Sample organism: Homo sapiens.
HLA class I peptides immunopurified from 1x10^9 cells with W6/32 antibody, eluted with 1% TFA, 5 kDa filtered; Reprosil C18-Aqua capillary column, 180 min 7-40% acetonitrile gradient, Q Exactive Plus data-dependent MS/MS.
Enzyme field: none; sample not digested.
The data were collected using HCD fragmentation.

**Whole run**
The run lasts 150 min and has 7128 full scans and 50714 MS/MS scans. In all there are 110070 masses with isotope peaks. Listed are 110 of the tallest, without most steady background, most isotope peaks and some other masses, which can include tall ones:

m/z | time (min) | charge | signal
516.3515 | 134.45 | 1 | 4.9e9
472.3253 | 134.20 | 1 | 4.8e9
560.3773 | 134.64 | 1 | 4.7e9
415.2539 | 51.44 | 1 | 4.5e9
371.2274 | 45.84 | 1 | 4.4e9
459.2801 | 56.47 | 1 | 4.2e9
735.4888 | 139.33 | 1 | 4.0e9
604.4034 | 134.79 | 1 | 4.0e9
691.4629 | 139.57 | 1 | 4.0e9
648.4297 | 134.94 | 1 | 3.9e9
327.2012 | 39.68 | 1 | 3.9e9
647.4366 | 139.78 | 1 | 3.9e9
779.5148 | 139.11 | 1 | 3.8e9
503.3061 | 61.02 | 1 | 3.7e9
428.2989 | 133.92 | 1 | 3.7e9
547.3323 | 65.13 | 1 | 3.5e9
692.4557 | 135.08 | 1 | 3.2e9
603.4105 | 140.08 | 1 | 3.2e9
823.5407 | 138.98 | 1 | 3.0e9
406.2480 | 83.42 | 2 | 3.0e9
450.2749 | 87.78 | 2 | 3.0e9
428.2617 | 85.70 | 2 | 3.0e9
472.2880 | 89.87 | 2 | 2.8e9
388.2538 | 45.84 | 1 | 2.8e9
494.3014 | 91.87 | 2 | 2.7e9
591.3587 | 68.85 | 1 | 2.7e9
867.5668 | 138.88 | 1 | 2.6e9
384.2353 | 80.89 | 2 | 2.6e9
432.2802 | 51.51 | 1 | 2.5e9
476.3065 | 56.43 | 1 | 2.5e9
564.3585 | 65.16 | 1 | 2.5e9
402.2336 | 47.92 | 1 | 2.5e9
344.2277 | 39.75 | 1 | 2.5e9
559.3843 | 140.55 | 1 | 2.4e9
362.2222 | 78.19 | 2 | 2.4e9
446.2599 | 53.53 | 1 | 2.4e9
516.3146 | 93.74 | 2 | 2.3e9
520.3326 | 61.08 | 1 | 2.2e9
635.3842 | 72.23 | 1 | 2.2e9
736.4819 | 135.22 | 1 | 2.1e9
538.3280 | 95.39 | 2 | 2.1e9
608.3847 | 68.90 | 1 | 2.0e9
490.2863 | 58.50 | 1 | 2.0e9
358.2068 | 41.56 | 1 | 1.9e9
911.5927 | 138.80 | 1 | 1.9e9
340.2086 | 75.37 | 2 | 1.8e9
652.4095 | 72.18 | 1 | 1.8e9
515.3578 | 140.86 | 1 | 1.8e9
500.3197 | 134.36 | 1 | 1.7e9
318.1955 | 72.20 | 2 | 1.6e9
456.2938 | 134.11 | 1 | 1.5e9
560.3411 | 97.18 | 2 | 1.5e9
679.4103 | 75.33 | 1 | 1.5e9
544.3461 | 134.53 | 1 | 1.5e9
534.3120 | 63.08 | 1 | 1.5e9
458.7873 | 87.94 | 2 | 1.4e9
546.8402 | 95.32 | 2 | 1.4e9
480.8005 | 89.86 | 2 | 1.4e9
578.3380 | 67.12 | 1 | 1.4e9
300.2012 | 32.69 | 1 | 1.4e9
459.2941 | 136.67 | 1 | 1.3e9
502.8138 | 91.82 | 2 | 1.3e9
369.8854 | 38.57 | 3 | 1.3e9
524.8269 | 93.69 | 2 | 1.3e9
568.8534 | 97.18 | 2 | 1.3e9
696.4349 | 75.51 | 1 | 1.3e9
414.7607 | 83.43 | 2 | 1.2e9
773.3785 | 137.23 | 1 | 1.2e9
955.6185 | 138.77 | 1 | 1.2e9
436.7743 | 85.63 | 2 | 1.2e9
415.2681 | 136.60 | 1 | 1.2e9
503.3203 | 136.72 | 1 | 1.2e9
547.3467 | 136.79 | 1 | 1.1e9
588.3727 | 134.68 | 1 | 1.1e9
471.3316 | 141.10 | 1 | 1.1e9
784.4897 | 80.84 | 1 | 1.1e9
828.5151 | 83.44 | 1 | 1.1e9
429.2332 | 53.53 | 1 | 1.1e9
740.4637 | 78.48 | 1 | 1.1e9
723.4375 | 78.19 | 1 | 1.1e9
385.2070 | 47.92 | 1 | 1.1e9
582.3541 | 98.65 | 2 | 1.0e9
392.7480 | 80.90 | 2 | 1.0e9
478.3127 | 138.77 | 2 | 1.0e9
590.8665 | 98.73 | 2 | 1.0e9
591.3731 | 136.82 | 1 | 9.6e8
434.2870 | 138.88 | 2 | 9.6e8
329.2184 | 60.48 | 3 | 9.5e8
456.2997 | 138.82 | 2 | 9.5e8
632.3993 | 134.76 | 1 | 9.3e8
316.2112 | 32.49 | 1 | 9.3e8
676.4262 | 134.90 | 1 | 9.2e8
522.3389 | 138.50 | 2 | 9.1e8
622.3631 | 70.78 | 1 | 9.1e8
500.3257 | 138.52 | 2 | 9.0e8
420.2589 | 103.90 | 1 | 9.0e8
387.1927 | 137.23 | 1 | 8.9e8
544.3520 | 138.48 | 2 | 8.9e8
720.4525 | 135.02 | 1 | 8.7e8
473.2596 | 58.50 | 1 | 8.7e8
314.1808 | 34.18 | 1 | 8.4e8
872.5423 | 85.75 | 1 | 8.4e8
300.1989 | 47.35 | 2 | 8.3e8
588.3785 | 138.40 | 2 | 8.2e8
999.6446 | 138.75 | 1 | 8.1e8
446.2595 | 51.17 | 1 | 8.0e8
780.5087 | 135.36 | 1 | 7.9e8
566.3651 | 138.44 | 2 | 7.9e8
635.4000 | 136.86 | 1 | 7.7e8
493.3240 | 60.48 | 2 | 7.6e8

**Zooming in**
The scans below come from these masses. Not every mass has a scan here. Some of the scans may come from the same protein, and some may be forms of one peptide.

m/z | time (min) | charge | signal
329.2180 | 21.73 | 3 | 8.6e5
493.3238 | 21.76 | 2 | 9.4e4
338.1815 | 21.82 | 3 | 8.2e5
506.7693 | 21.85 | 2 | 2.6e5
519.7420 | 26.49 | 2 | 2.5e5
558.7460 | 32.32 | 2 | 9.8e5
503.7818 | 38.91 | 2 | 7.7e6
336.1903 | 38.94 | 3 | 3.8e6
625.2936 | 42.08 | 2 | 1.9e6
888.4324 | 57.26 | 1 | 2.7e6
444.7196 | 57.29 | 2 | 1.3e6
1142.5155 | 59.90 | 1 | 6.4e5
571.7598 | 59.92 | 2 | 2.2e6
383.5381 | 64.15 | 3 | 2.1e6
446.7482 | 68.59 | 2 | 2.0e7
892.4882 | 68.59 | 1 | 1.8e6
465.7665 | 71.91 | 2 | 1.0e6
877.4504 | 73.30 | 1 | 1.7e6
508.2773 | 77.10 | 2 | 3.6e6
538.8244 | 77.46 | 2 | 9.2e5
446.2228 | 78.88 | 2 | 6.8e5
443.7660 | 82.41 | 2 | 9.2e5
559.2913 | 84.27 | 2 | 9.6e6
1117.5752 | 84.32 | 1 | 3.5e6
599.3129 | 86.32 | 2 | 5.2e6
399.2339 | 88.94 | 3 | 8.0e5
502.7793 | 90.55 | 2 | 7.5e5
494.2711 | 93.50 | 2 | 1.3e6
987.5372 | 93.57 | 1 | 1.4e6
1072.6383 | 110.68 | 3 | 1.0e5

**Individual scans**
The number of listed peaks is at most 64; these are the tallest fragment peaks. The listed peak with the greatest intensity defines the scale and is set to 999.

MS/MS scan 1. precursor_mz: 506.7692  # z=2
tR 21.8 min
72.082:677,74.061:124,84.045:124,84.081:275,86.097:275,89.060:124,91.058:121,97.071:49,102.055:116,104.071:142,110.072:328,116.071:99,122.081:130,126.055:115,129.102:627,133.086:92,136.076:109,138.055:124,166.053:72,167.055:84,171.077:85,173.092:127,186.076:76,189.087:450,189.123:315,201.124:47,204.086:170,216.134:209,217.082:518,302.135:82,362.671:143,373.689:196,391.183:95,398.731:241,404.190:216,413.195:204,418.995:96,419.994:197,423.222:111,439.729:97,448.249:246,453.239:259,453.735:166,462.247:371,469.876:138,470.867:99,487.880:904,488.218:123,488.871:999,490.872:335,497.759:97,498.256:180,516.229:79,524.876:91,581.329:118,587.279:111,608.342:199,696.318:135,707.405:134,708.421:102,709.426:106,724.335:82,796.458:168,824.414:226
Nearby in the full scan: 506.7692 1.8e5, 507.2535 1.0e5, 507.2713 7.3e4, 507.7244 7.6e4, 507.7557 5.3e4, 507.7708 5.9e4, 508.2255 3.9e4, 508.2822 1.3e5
Proposed sequence: SESKYTKVA
Probability correct: 0.99
Ions assigned:
imm(V) 72.082
imm(T) 74.061
imm(E-H2O) 84.045
imm(K-NH3) 84.081
imm(E) 102.055
imm(Y) 136.076
a2 189.087
y2 189.123
y4-NH3 2+ 201.124
b2 217.082
y7 2+ 398.731
b8-H2O 2+ 453.239
b8-NH3 2+ 453.735
b8 2+ 462.247
parent-H2O 2+ 497.759
parent-NH3 2+ 498.256
y5 581.329
b6 696.318
y6 709.426
y7 796.458
b7 824.414

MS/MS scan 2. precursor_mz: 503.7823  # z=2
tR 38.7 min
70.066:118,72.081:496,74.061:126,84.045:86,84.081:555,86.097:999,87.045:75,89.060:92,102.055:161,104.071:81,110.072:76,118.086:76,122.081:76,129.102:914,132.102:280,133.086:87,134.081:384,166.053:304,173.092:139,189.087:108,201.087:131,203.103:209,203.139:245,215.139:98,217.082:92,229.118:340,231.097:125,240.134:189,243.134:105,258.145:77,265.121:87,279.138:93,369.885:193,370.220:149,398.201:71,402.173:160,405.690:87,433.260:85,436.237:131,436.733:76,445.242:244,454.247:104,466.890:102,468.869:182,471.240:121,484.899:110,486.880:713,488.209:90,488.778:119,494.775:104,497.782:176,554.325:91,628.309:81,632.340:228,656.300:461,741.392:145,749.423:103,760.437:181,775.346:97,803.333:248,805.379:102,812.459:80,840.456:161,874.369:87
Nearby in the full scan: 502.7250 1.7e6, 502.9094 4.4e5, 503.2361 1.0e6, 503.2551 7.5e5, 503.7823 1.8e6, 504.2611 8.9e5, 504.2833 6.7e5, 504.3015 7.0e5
Proposed sequence: KEGVFAKEV
Probability correct: 0.98
Ions assigned:
imm(V) 72.081
imm(E-H2O) 84.045
imm(K-NH3) 84.081
imm(E) 102.055
y1 118.086
y2-H2O 229.118
b2-H2O 240.134
b2 258.145
b8-H2O 2+ 436.237
b8-NH3 2+ 436.733
b8 2+ 445.242
parent-H2O 2+ 494.775
b6 632.340
y7 749.423
b7 760.437

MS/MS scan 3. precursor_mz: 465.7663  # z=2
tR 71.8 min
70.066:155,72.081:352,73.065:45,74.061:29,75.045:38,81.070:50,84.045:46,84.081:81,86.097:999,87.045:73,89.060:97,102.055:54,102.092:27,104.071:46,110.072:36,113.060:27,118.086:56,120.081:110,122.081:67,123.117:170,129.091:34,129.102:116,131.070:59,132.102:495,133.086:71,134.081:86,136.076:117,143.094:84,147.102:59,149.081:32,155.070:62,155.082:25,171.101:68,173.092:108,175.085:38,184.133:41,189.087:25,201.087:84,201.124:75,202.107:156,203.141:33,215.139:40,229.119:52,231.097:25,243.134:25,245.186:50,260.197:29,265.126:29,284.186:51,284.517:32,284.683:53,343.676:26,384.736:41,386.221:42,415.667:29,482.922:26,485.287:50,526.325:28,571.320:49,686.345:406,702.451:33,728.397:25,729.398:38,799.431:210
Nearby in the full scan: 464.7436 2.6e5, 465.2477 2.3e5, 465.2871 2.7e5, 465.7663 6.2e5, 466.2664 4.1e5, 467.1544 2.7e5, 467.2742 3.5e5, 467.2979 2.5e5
Proposed sequence: SERVVDLL
Probability correct: 0.35
Alternative assignments: another sequence or form [0.65]
Ions assigned:
imm(V) 72.081
imm(E-H2O) 84.045
imm(L/I) 86.097
imm(E) 102.055
y1 132.102
a2 189.087
internal-DL-CO 201.124
internal-DL 229.119
y2 245.186
b6 2+ 343.676
b5 571.320
b6 686.345
b7 799.431

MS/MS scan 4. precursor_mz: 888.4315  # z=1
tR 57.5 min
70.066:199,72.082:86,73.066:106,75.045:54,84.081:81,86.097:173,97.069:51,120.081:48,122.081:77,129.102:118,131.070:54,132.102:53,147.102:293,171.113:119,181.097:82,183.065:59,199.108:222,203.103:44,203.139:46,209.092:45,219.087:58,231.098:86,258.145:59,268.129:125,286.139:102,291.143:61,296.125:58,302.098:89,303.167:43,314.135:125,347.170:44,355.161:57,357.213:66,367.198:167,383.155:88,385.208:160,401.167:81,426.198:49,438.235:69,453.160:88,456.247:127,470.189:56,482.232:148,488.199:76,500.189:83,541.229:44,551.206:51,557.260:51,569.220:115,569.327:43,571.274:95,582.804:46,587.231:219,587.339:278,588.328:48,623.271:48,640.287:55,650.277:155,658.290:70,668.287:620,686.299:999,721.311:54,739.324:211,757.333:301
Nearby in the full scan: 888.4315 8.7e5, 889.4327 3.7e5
Proposed sequence: GEDPTSVAI
Probability correct: 0.99
Ions assigned:
imm(P) 70.066
imm(V) 72.082
imm(L/I) 86.097
y1 132.102
internal-VA 171.113
internal-PT-H2O 181.097
internal-PT 199.108
y2 203.139
internal-SVA 258.145
internal-PTS-H2O 268.129
internal-PTS 286.139
internal-DPT-H2O 296.125
b3 302.098
internal-DPT 314.135
internal-PTSV 385.208
internal-DPTS 401.167
internal-PTSVA 456.247
b6-H2O 569.220
y6-H2O 569.327
b6 587.231
y6 587.339
b7-H2O 668.287
b7 686.299
b8-H2O 739.324
b8 757.333

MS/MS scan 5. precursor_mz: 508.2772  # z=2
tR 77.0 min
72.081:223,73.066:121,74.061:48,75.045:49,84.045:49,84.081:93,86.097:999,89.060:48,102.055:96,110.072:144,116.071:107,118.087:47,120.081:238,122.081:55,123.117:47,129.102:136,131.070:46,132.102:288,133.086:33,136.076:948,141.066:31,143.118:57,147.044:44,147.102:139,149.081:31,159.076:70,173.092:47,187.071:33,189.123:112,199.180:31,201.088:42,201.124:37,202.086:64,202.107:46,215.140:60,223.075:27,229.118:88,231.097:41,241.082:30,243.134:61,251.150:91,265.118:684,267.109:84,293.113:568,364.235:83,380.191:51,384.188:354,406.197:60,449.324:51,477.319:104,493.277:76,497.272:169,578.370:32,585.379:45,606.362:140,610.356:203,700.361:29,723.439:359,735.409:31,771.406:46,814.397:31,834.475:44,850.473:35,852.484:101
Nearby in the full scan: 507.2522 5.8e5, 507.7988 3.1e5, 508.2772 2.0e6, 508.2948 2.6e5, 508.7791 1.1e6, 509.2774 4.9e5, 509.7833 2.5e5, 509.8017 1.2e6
Proposed sequence: YEILIHDL
Probability correct: 0.55
Alternative assignments: YEILLHEV [0.45]
More than one peptide fits the precursor and some of the fragments.
Ions assigned under the best match:
imm(E-H2O) 84.045
imm(L/I) 86.097
imm(E) 102.055
imm(H) 110.072
y1 132.102
imm(Y) 136.076
internal-EI-CO 215.140
y2-H2O 229.118
internal-EI 243.134
internal-IH 251.150
a2 265.118
b2 293.113
internal-LIH 364.235
y3 384.188
b3 406.197
internal-ILIH 477.319
y4 497.272
y5 610.356
y6 723.439
y7-H2O 834.475
y7 852.484

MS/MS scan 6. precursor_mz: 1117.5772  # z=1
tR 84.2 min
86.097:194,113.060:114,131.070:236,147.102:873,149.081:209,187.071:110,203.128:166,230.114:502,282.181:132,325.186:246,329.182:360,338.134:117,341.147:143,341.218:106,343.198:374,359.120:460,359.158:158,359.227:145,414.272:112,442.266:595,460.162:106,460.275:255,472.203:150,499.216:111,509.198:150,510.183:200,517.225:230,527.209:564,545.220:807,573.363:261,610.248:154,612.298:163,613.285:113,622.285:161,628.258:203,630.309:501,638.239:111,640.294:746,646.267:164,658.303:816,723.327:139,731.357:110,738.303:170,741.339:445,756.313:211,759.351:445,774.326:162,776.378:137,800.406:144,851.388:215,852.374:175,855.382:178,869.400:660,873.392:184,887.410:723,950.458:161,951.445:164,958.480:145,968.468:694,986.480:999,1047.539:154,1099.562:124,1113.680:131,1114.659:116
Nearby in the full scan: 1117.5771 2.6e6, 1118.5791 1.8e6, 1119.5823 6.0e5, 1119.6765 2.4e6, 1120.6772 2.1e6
Proposed sequence: GEGDSVITQVL
Probability correct: 0.99
Ions assigned:
imm(L/I) 86.097
b2 187.071
internal-TQ 230.114
internal-ITQ-H2O 325.186
internal-TQV 329.182
y3-H2O 341.218
internal-ITQ 343.198
b4 359.120
internal-GDSV 359.158
y3 359.227
y4-H2O 442.266
y4 460.275
a6 517.225
b6-H2O 527.209
b6 545.220
y5 573.363
a7 630.309
b7-H2O 640.294
b7 658.303
a8 731.357
b8-H2O 741.339
b8 759.351
b9-H2O 869.400
b9 887.410
a10 958.480
b10-H2O 968.468
b10 986.480
parent-H2O 1099.562

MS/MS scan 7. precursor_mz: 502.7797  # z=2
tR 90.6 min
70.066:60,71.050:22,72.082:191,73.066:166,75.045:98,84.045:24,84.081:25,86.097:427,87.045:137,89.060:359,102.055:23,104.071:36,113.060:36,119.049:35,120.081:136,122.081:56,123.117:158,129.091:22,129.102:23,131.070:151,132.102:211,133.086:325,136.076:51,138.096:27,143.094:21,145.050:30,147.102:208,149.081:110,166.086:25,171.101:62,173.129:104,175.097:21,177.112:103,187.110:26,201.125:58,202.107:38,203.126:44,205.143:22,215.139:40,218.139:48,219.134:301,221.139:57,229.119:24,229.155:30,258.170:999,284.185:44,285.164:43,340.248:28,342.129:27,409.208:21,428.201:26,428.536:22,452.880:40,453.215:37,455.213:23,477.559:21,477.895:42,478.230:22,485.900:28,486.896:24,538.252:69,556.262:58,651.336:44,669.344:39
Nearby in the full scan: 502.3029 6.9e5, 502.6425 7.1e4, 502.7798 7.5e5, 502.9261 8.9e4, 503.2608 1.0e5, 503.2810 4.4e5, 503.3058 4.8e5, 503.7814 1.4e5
Proposed sequence: EETITLVSI
Probability correct: 0.85
Alternative assignments: another sequence or form [0.15]
Ions assigned:
imm(V) 72.082
imm(E-H2O) 84.045
imm(L/I) 86.097
a1 102.055
y1 132.102
y2-H2O 201.125
y2 219.134
b3-H2O 342.129
b4-H2O 455.213
b5-H2O 556.262
b6-H2O 669.344

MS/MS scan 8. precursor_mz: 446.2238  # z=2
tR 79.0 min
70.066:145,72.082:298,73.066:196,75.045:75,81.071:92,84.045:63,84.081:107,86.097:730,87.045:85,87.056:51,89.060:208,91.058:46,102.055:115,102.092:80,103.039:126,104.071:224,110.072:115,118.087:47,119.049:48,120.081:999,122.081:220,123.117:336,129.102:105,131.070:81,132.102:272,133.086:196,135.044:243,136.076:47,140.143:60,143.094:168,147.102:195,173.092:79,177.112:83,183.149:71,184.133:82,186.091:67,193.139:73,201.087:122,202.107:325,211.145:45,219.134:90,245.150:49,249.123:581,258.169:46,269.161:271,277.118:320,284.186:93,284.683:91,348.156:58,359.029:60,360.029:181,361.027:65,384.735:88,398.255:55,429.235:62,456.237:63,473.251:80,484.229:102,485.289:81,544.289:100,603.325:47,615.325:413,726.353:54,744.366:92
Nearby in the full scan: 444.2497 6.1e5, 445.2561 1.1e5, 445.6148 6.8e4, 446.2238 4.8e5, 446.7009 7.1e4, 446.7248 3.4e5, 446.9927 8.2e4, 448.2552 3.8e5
Proposed sequence: FEAAGFHL
Probability correct: 0.99
Ions assigned:
imm(E-H2O) 84.045
imm(L/I) 86.097
imm(E) 102.055
imm(H) 110.072
imm(F) 120.081
y1 132.102
internal-EA-CO 173.092
internal-EA 201.087
a2 249.123
y2 269.161
b2 277.118
b3 348.156
y4 473.251
y5 544.289
y6 615.325
y7-H2O 726.353
y7 744.366

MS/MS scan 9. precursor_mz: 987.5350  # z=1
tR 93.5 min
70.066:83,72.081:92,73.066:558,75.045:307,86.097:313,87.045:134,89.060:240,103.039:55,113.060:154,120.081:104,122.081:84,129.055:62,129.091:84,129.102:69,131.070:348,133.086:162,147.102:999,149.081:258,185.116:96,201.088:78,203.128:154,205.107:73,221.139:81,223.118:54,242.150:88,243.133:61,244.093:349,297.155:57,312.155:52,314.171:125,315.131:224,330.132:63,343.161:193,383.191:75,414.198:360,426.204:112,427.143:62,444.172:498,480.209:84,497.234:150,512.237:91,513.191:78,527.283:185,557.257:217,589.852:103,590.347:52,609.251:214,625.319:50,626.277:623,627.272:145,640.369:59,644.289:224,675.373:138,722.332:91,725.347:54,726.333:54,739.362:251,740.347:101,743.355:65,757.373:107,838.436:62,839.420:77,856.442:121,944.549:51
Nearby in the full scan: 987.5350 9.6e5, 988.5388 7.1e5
Proposed sequence: NEAELSLVL
Probability correct: 0.95
Ions assigned:
imm(V) 72.081
imm(L/I) 86.097
b2 244.093
internal-AEL 314.171
b3 315.131
internal-EAE 330.132
b4-NH3 427.143
b4 444.172
b5 557.257
b6-H2O 626.277
b6 644.289
b7-H2O 739.362
b7-NH3 740.347
b7 757.373
b8-H2O 838.436
b8-NH3 839.420
b8 856.442

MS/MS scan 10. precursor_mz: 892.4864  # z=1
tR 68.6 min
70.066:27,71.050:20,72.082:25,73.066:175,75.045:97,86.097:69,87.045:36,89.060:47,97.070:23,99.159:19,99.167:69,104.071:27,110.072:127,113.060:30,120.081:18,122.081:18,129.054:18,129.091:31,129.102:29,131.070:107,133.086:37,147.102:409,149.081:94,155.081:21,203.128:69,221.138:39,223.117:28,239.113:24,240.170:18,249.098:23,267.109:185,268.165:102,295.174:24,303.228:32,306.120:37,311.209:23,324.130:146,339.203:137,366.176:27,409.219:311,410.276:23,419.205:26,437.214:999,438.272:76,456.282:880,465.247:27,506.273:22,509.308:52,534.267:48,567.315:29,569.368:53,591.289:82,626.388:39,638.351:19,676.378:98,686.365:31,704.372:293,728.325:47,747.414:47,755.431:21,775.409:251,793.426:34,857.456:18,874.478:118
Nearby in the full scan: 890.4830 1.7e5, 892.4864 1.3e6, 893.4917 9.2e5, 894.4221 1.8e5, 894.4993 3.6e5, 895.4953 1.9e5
Proposed sequence: HEGLPGLAV
Probability correct: 0.99
Ions assigned:
imm(P) 70.066
imm(V) 72.082
imm(L/I) 86.097
imm(H) 110.072
internal-PG 155.081
a2 239.113
b2 267.109
internal-GLP 268.165
b3 324.130
internal-PGLA 339.203
a4 409.219
b4-H2O 419.205
b4 437.214
y5 456.282
a5 506.273
b5 534.267
y6 569.368
b6 591.289
y7 626.388
a7 676.378
b7-H2O 686.365
b7 704.372
a8 747.414
y8 755.431
b8 775.409
parent-H2O 874.478

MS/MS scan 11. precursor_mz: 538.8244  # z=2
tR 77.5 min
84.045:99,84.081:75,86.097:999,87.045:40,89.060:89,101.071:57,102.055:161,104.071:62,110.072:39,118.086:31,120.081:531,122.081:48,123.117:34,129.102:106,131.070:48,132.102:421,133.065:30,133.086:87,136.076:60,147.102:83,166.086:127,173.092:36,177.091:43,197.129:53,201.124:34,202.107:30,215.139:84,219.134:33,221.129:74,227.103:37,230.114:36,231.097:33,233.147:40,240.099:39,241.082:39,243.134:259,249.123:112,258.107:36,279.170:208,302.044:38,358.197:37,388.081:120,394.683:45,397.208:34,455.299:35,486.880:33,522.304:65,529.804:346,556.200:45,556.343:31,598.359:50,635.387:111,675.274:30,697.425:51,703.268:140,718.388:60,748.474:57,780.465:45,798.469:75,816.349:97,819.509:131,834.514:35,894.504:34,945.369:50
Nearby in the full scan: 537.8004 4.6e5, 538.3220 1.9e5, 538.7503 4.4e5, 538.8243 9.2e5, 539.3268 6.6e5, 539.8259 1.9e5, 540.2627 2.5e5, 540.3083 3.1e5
Proposed sequence: LEKQVVTFL
Probability correct: 0.90
Ions assigned:
imm(E-H2O) 84.045
imm(K-NH3) 84.081
imm(L/I) 86.097
imm(Q) 101.071
imm(E) 102.055
imm(F) 120.081
y1 132.102
internal-VT 201.124
a2 215.139
internal-TF-CO 221.129
b2 243.134
internal-TF 249.123
y2 279.170
internal-KQVV 455.299
b5 598.359
b6 697.425
b7-H2O 780.465
b7 798.469
y7 834.514

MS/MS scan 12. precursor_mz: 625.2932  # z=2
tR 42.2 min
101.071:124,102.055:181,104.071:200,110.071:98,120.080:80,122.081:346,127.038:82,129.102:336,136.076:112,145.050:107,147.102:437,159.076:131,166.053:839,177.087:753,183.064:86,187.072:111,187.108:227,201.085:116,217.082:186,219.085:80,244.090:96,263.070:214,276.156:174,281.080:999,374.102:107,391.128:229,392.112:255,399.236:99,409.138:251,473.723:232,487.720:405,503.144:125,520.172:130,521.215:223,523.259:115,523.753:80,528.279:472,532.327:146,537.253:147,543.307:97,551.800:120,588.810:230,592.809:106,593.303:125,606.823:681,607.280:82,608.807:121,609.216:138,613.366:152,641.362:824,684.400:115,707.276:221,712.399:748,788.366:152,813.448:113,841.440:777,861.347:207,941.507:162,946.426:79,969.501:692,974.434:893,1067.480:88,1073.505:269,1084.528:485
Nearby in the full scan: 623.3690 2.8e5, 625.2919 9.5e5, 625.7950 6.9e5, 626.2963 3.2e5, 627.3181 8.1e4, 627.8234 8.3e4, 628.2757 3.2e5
Proposed sequence: REIEIAEQDM(ox)
Probability correct: 0.99
Ions assigned:
imm(Q) 101.071
imm(E) 102.055
y1 166.053
internal-AE 201.085
y2-CH4SO 217.082
y2-H2O 263.070
y2 281.080
y3-H2O 391.128
y3-NH3 392.112
b3 399.236
y3 409.138
y4-H2O 520.172
b4 528.279
y5 609.216
a5 613.366
b5 641.362
a6 684.400
b6 712.399
a7 813.448
b7 841.440
a8 941.507
y8-H2O 946.426
b8 969.501
b9 1084.528

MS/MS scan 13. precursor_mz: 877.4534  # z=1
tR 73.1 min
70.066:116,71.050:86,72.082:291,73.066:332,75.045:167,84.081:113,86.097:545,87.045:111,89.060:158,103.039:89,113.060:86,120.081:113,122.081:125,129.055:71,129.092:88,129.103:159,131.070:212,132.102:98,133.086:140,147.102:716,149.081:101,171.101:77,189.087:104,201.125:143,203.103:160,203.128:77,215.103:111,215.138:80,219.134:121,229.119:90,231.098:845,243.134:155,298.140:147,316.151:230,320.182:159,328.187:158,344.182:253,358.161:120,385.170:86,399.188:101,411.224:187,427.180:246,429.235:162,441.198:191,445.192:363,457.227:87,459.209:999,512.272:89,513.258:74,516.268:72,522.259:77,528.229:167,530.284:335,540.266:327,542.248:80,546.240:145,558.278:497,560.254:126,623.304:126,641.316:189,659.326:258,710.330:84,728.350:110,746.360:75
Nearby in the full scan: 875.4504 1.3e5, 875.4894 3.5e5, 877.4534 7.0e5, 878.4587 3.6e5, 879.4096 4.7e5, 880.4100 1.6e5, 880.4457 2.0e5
Proposed sequence: TEIDVTSL
Probability correct: 0.99
Ions assigned:
imm(V) 72.082
imm(L/I) 86.097
y1 132.102
internal-TS 189.087
y2-H2O 201.125
a2 203.103
internal-DV 215.103
internal-EI-CO 215.138
y2 219.134
internal-ID 229.119
b2 231.098
internal-EI 243.134
internal-DVT-H2O 298.140
internal-DVT 316.151
y3 320.182
internal-IDV 328.187
b3 344.182
internal-EID 358.161
internal-IDVT 429.235
b4-H2O 441.198
internal-EIDV 457.227
b4 459.209
y5-H2O 516.268
a5 530.284
b5-H2O 540.266
b5 558.278
b6-H2O 641.316
b6 659.326
b7-H2O 728.350
b7 746.360

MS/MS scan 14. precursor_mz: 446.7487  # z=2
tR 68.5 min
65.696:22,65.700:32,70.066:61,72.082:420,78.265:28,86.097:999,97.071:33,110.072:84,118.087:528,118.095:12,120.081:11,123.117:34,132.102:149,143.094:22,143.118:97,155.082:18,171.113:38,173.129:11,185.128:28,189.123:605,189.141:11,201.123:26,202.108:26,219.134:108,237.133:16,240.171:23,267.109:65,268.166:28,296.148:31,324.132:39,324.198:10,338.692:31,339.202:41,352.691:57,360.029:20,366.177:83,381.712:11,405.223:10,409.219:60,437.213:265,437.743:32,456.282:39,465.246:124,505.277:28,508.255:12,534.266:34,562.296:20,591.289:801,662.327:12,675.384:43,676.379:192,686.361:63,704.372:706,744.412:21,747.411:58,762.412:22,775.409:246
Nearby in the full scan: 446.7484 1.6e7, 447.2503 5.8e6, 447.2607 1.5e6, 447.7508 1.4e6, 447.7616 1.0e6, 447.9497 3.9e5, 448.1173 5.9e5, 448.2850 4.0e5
Same neutral mass as scan 10, in a different charge state and at about the same time. Shared peaks include scan 10's b2, b3, b4, b5, b6, b7, b8 and y5.
Proposed sequence: HEGLPGLAV
Probability correct: 0.99
Ions assigned:
imm(P) 70.066
imm(V) 72.082
imm(L/I) 86.097
imm(H) 110.072
y1 118.087
internal-PG 155.082
y2-H2O 171.113
internal-LA 185.128
y2 189.123
b2 267.109
internal-GLP 268.166
b6 2+ 296.148
b3 324.132
internal-PGLA 339.202
b7 2+ 352.691
a4 409.219
b4 437.213
parent-H2O 2+ 437.743
y5 456.282
b5 534.266
b6 591.289
a7 676.379
b7-H2O 686.361
b7 704.372
a8 747.411
b8 775.409

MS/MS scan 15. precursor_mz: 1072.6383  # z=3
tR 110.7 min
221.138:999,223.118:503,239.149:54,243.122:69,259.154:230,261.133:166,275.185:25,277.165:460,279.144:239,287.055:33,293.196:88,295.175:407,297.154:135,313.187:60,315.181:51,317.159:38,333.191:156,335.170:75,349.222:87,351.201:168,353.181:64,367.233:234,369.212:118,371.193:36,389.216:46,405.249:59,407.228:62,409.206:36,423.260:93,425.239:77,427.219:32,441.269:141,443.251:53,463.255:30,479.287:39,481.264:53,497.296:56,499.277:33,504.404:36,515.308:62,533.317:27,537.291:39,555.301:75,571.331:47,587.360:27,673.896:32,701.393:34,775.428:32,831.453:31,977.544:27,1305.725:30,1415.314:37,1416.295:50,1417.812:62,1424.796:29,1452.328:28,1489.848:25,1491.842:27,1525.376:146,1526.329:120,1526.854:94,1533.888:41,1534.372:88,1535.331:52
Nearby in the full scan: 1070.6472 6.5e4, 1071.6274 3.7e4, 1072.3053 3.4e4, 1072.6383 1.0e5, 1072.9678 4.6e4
Proposed sequence: no reliable match

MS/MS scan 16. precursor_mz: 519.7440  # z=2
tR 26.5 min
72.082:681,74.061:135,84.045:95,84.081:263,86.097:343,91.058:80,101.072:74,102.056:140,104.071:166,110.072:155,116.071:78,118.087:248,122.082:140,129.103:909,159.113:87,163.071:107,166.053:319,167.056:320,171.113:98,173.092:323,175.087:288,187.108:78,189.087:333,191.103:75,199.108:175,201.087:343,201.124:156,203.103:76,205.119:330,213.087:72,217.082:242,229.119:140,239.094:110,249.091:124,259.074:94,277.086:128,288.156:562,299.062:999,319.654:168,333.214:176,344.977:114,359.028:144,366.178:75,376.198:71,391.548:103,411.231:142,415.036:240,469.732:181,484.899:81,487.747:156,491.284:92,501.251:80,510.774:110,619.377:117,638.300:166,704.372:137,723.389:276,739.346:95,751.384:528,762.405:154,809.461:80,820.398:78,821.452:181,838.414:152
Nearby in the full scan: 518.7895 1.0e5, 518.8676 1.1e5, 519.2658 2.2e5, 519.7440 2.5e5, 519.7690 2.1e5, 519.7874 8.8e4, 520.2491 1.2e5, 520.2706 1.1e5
Proposed sequence: M(ox)ENESVKSV
Probability correct: 0.99
Ions assigned:
imm(V) 72.082
imm(E-H2O) 84.045
imm(K-NH3) 84.081
imm(E) 102.056
y1 118.087
y2-H2O 187.108
y2 205.119
b2-CH4SO 213.087
a2 249.091
b2-H2O 259.074
b2 277.086
y3 333.214
parent-CH4SO 2+ 487.747
y7 762.405

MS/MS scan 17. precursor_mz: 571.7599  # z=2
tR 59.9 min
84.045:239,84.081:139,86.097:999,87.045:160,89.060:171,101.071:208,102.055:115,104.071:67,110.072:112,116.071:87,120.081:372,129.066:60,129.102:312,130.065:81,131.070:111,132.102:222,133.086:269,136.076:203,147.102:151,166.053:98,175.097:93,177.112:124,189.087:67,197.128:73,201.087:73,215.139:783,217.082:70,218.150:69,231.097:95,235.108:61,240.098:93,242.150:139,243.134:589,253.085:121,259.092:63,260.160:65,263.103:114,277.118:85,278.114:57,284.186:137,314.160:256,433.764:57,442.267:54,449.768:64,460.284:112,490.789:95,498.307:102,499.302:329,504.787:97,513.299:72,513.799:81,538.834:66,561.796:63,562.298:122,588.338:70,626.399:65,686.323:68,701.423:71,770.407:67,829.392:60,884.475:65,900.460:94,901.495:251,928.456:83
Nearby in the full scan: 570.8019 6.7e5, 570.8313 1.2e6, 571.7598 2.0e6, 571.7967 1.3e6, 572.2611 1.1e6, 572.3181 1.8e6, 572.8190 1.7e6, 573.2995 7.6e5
Proposed sequence: FDYNSQQQL
Probability correct: 0.85
Alternative assignments: another sequence or form [0.15]
Ions assigned:
imm(Q-NH3) 84.045
imm(L/I) 86.097
imm(Q) 101.071
imm(F) 120.081
y1 132.102
imm(Y) 136.076
a2 235.108
y2-H2O 242.150
y2-NH3 243.134
y2 260.160
b2 263.103
Probably co-isolated: LEAEIKEAQL/2 at m/z 572.32, with y5 588.338, y6 701.423, b8 884.475, y8 901.495

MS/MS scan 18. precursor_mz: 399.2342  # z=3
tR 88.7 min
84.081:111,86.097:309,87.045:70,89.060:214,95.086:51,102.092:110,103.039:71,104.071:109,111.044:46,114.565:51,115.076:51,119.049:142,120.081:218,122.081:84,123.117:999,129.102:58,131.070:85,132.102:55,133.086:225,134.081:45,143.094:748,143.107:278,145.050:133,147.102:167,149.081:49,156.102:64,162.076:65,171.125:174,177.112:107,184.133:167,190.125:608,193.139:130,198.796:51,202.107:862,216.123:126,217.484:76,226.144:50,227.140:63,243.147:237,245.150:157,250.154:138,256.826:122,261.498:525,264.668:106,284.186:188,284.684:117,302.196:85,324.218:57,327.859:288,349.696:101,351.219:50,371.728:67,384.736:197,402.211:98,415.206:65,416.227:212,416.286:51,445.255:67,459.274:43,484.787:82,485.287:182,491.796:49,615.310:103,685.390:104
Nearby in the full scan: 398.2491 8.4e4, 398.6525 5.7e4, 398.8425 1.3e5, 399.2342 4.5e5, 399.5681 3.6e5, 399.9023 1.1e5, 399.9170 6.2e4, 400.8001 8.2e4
Proposed sequence: none found

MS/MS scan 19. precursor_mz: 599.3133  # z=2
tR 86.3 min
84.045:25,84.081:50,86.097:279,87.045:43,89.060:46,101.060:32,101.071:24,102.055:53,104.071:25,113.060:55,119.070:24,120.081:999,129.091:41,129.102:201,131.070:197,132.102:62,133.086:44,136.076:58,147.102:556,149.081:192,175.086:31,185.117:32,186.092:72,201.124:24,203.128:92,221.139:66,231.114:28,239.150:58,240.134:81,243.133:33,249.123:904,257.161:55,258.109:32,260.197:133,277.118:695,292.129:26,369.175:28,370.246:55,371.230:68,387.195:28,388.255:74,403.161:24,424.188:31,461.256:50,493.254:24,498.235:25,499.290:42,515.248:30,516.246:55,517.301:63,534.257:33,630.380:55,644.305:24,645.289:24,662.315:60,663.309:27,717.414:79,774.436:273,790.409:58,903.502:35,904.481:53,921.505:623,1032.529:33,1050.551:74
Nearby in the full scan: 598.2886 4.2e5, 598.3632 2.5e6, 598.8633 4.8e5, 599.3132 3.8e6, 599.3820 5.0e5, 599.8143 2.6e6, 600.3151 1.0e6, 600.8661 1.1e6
Proposed sequence: FEFGSLEQKL
Probability correct: 0.99
Ions assigned:
imm(E-H2O) 84.045
imm(K-NH3) 84.081
imm(L/I) 86.097
imm(Q) 101.071
imm(E) 102.055
imm(F) 120.081
y1 132.102
internal-SL 201.124
internal-LE 243.133
a2 249.123
internal-QK 257.161
internal-EQ 258.109
y2 260.197
b2 277.118
internal-FGS 292.129
y3-H2O 370.246
y3-NH3 371.230
y3 388.255
b3 424.188
y8 2+ 461.256
y4-H2O 499.290
y4 517.301
y5 630.380
b6-H2O 663.309
y6 717.414
y7 774.436
y8-H2O 903.502
y8-NH3 904.481
y8 921.505
y9-H2O 1032.529
y9 1050.551

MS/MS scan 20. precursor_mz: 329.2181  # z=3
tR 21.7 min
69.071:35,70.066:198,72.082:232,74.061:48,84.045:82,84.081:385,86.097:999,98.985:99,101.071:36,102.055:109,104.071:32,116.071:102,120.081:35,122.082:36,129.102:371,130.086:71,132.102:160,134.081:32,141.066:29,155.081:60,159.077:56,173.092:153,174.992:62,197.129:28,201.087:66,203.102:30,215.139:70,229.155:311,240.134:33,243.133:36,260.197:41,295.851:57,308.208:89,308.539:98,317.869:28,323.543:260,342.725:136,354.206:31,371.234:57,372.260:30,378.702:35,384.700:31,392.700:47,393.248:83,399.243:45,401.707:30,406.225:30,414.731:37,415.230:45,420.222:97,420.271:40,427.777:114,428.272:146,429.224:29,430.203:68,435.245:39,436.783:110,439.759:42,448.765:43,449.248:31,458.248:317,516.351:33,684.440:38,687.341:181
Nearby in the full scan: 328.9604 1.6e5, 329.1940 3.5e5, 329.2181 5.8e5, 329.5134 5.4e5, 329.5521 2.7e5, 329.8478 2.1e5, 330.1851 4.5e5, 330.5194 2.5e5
Proposed sequence: LEKVKKQL
Probability correct: 0.95
Ions assigned:
imm(V) 72.082
imm(E-H2O) 84.045
imm(K-NH3) 84.081
imm(L/I) 86.097
imm(Q) 101.071
imm(E) 102.055
y1 132.102
a2 215.139
b2 243.133
y5 2+ 308.208
parent-NH3 3+ 323.543
b3-NH3 354.206
b3 371.234
y6 2+ 372.260
b7 2+ 427.777
y7-NH3 2+ 428.272
y7 2+ 436.783
y4 516.351

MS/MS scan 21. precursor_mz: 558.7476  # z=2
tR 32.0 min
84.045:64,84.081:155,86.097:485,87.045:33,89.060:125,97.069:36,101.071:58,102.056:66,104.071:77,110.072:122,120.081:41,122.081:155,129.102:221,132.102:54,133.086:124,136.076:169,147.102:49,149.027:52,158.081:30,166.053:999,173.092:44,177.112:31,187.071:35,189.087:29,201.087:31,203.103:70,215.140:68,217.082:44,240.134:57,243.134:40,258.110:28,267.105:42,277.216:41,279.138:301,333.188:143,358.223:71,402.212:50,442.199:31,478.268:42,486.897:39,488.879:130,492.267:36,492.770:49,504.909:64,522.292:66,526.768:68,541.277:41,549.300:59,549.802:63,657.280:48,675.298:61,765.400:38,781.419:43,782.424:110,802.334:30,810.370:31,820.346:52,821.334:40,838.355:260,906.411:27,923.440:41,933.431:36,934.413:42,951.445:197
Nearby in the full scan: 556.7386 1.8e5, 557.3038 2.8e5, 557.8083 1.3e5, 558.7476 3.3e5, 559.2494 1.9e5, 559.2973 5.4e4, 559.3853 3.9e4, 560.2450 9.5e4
Proposed sequence: KEDNSTYIM(ox)
Probability correct: 0.90
Ions assigned:
imm(E-H2O) 84.045
imm(K-NH3) 84.081
imm(L/I) 86.097
imm(E) 102.056
imm(Y) 136.076
y1 166.053
internal-ST 189.087
y2-CH4SO 215.140
b2-H2O 240.134
y2 279.138
y3 442.199
b6-H2O 657.280
b6 675.298
b7-H2O 820.346
b7-NH3 821.334
b7 838.355
b8-H2O 933.431
b8-NH3 934.413
b8 951.445

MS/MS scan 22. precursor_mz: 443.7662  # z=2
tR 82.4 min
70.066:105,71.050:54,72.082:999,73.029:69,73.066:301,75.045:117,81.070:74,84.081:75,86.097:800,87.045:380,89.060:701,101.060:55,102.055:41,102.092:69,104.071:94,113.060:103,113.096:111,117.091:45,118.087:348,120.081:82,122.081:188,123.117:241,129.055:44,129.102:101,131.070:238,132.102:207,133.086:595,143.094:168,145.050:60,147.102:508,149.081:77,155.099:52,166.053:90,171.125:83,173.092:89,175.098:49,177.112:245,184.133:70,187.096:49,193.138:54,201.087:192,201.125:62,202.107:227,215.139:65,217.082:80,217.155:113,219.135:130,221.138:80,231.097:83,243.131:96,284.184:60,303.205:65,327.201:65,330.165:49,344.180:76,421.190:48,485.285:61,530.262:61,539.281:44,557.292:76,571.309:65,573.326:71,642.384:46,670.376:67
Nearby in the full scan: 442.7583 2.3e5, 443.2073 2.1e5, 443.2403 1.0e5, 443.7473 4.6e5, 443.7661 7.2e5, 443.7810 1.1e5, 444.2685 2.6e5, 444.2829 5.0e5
Proposed sequence: TEIIGGVVV
Probability correct: 0.80
Alternative assignments: another sequence or form [0.20]
Ions assigned:
imm(V) 72.082
imm(L/I) 86.097
imm(E) 102.055
y1 118.087
y2 217.155
b2 231.097
internal-IGGV 327.201
b3 344.180
b6 571.309
a7 642.384
b7 670.376

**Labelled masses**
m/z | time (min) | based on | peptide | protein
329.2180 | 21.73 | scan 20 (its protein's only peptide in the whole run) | LEKVKKQL | MYH4 (rests on one peptide)
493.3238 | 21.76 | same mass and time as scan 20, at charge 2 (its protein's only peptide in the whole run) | LEKVKKQL | MYH4 (rests on one peptide)
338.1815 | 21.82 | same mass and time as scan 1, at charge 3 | SESKYTKVA | TMEM131
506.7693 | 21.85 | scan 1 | SESKYTKVA | TMEM131
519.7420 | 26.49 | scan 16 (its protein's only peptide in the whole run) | M(ox)ENESVKSV | LUZP1 (rests on one peptide)
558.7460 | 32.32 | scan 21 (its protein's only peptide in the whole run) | KEDNSTYIM(ox) | CD48 (rests on one peptide)
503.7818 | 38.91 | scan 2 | KEGVFAKEV | FASN
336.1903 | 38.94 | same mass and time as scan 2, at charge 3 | KEGVFAKEV | FASN
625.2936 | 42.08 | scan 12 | REIEIAEQDM(ox) | AHCYL1
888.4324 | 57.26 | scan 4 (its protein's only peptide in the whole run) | GEDPTSVAI | USF1 (rests on one peptide)
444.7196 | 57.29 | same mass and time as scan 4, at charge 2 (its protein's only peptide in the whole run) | GEDPTSVAI | USF1 (rests on one peptide)
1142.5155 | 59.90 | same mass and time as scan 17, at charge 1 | FDYNSQQQL | PUM1 (or a close relative)
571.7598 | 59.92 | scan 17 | FDYNSQQQL | PUM1 (or a close relative)
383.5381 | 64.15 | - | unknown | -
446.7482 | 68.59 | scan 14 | HEGLPGLAV | FASN
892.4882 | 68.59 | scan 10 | HEGLPGLAV | FASN
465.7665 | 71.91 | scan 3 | SERVVDLL (only a guess) | SYMPK, if the peptide is right
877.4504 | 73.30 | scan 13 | TEIDVTSL | AHCYL1
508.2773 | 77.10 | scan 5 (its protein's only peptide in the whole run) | YEILIHDL (uncertain) | CPA3, if the peptide is right (rests on one peptide)
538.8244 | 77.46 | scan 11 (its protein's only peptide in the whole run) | LEKQVVTFL | TTC27 (rests on one peptide)
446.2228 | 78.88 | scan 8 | FEAAGFHL | CAPNS1
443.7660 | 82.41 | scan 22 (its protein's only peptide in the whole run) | TEIIGGVVV (uncertain) | PLEKHA2, if the peptide is right (rests on one peptide)
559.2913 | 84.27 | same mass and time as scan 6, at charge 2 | GEGDSVITQVL | PSIP1
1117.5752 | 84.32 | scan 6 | GEGDSVITQVL | PSIP1
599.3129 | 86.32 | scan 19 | FEFGSLEQKL | PUM1
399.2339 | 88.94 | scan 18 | unknown | -
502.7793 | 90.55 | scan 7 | EETITLVSI | TMEM131
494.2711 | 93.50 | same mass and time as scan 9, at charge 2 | NEAELSLVL | VPS16
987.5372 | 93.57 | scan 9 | NEAELSLVL | VPS16
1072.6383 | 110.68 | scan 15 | unknown | -

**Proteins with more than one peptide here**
- Scans 1 and 7: 2 peptides of Transmembrane protein 131 (TMEM131, Q92545). These scans cover residues 138-146 and 381-389 of its 1883 residues.
- Scans 2, 10 and 14: 2 peptides of Fatty acid synthase (FASN, P49327). These scans cover residues 667-675 and 2050-2058 of its 2511 residues.
- Scans 12 and 13: 2 peptides of S-adenosylhomocysteine hydrolase-like protein 1 (AHCYL1, O43865). These scans cover residues 118-127 and 402-409 of its 530 residues.
- Scans 17 and 19: 2 peptides of Pumilio homolog 1 (PUM1, Q14671). These scans cover residues 379-387 and 906-915 of its 1186 residues. 1 of the peptides could also come from a close relative.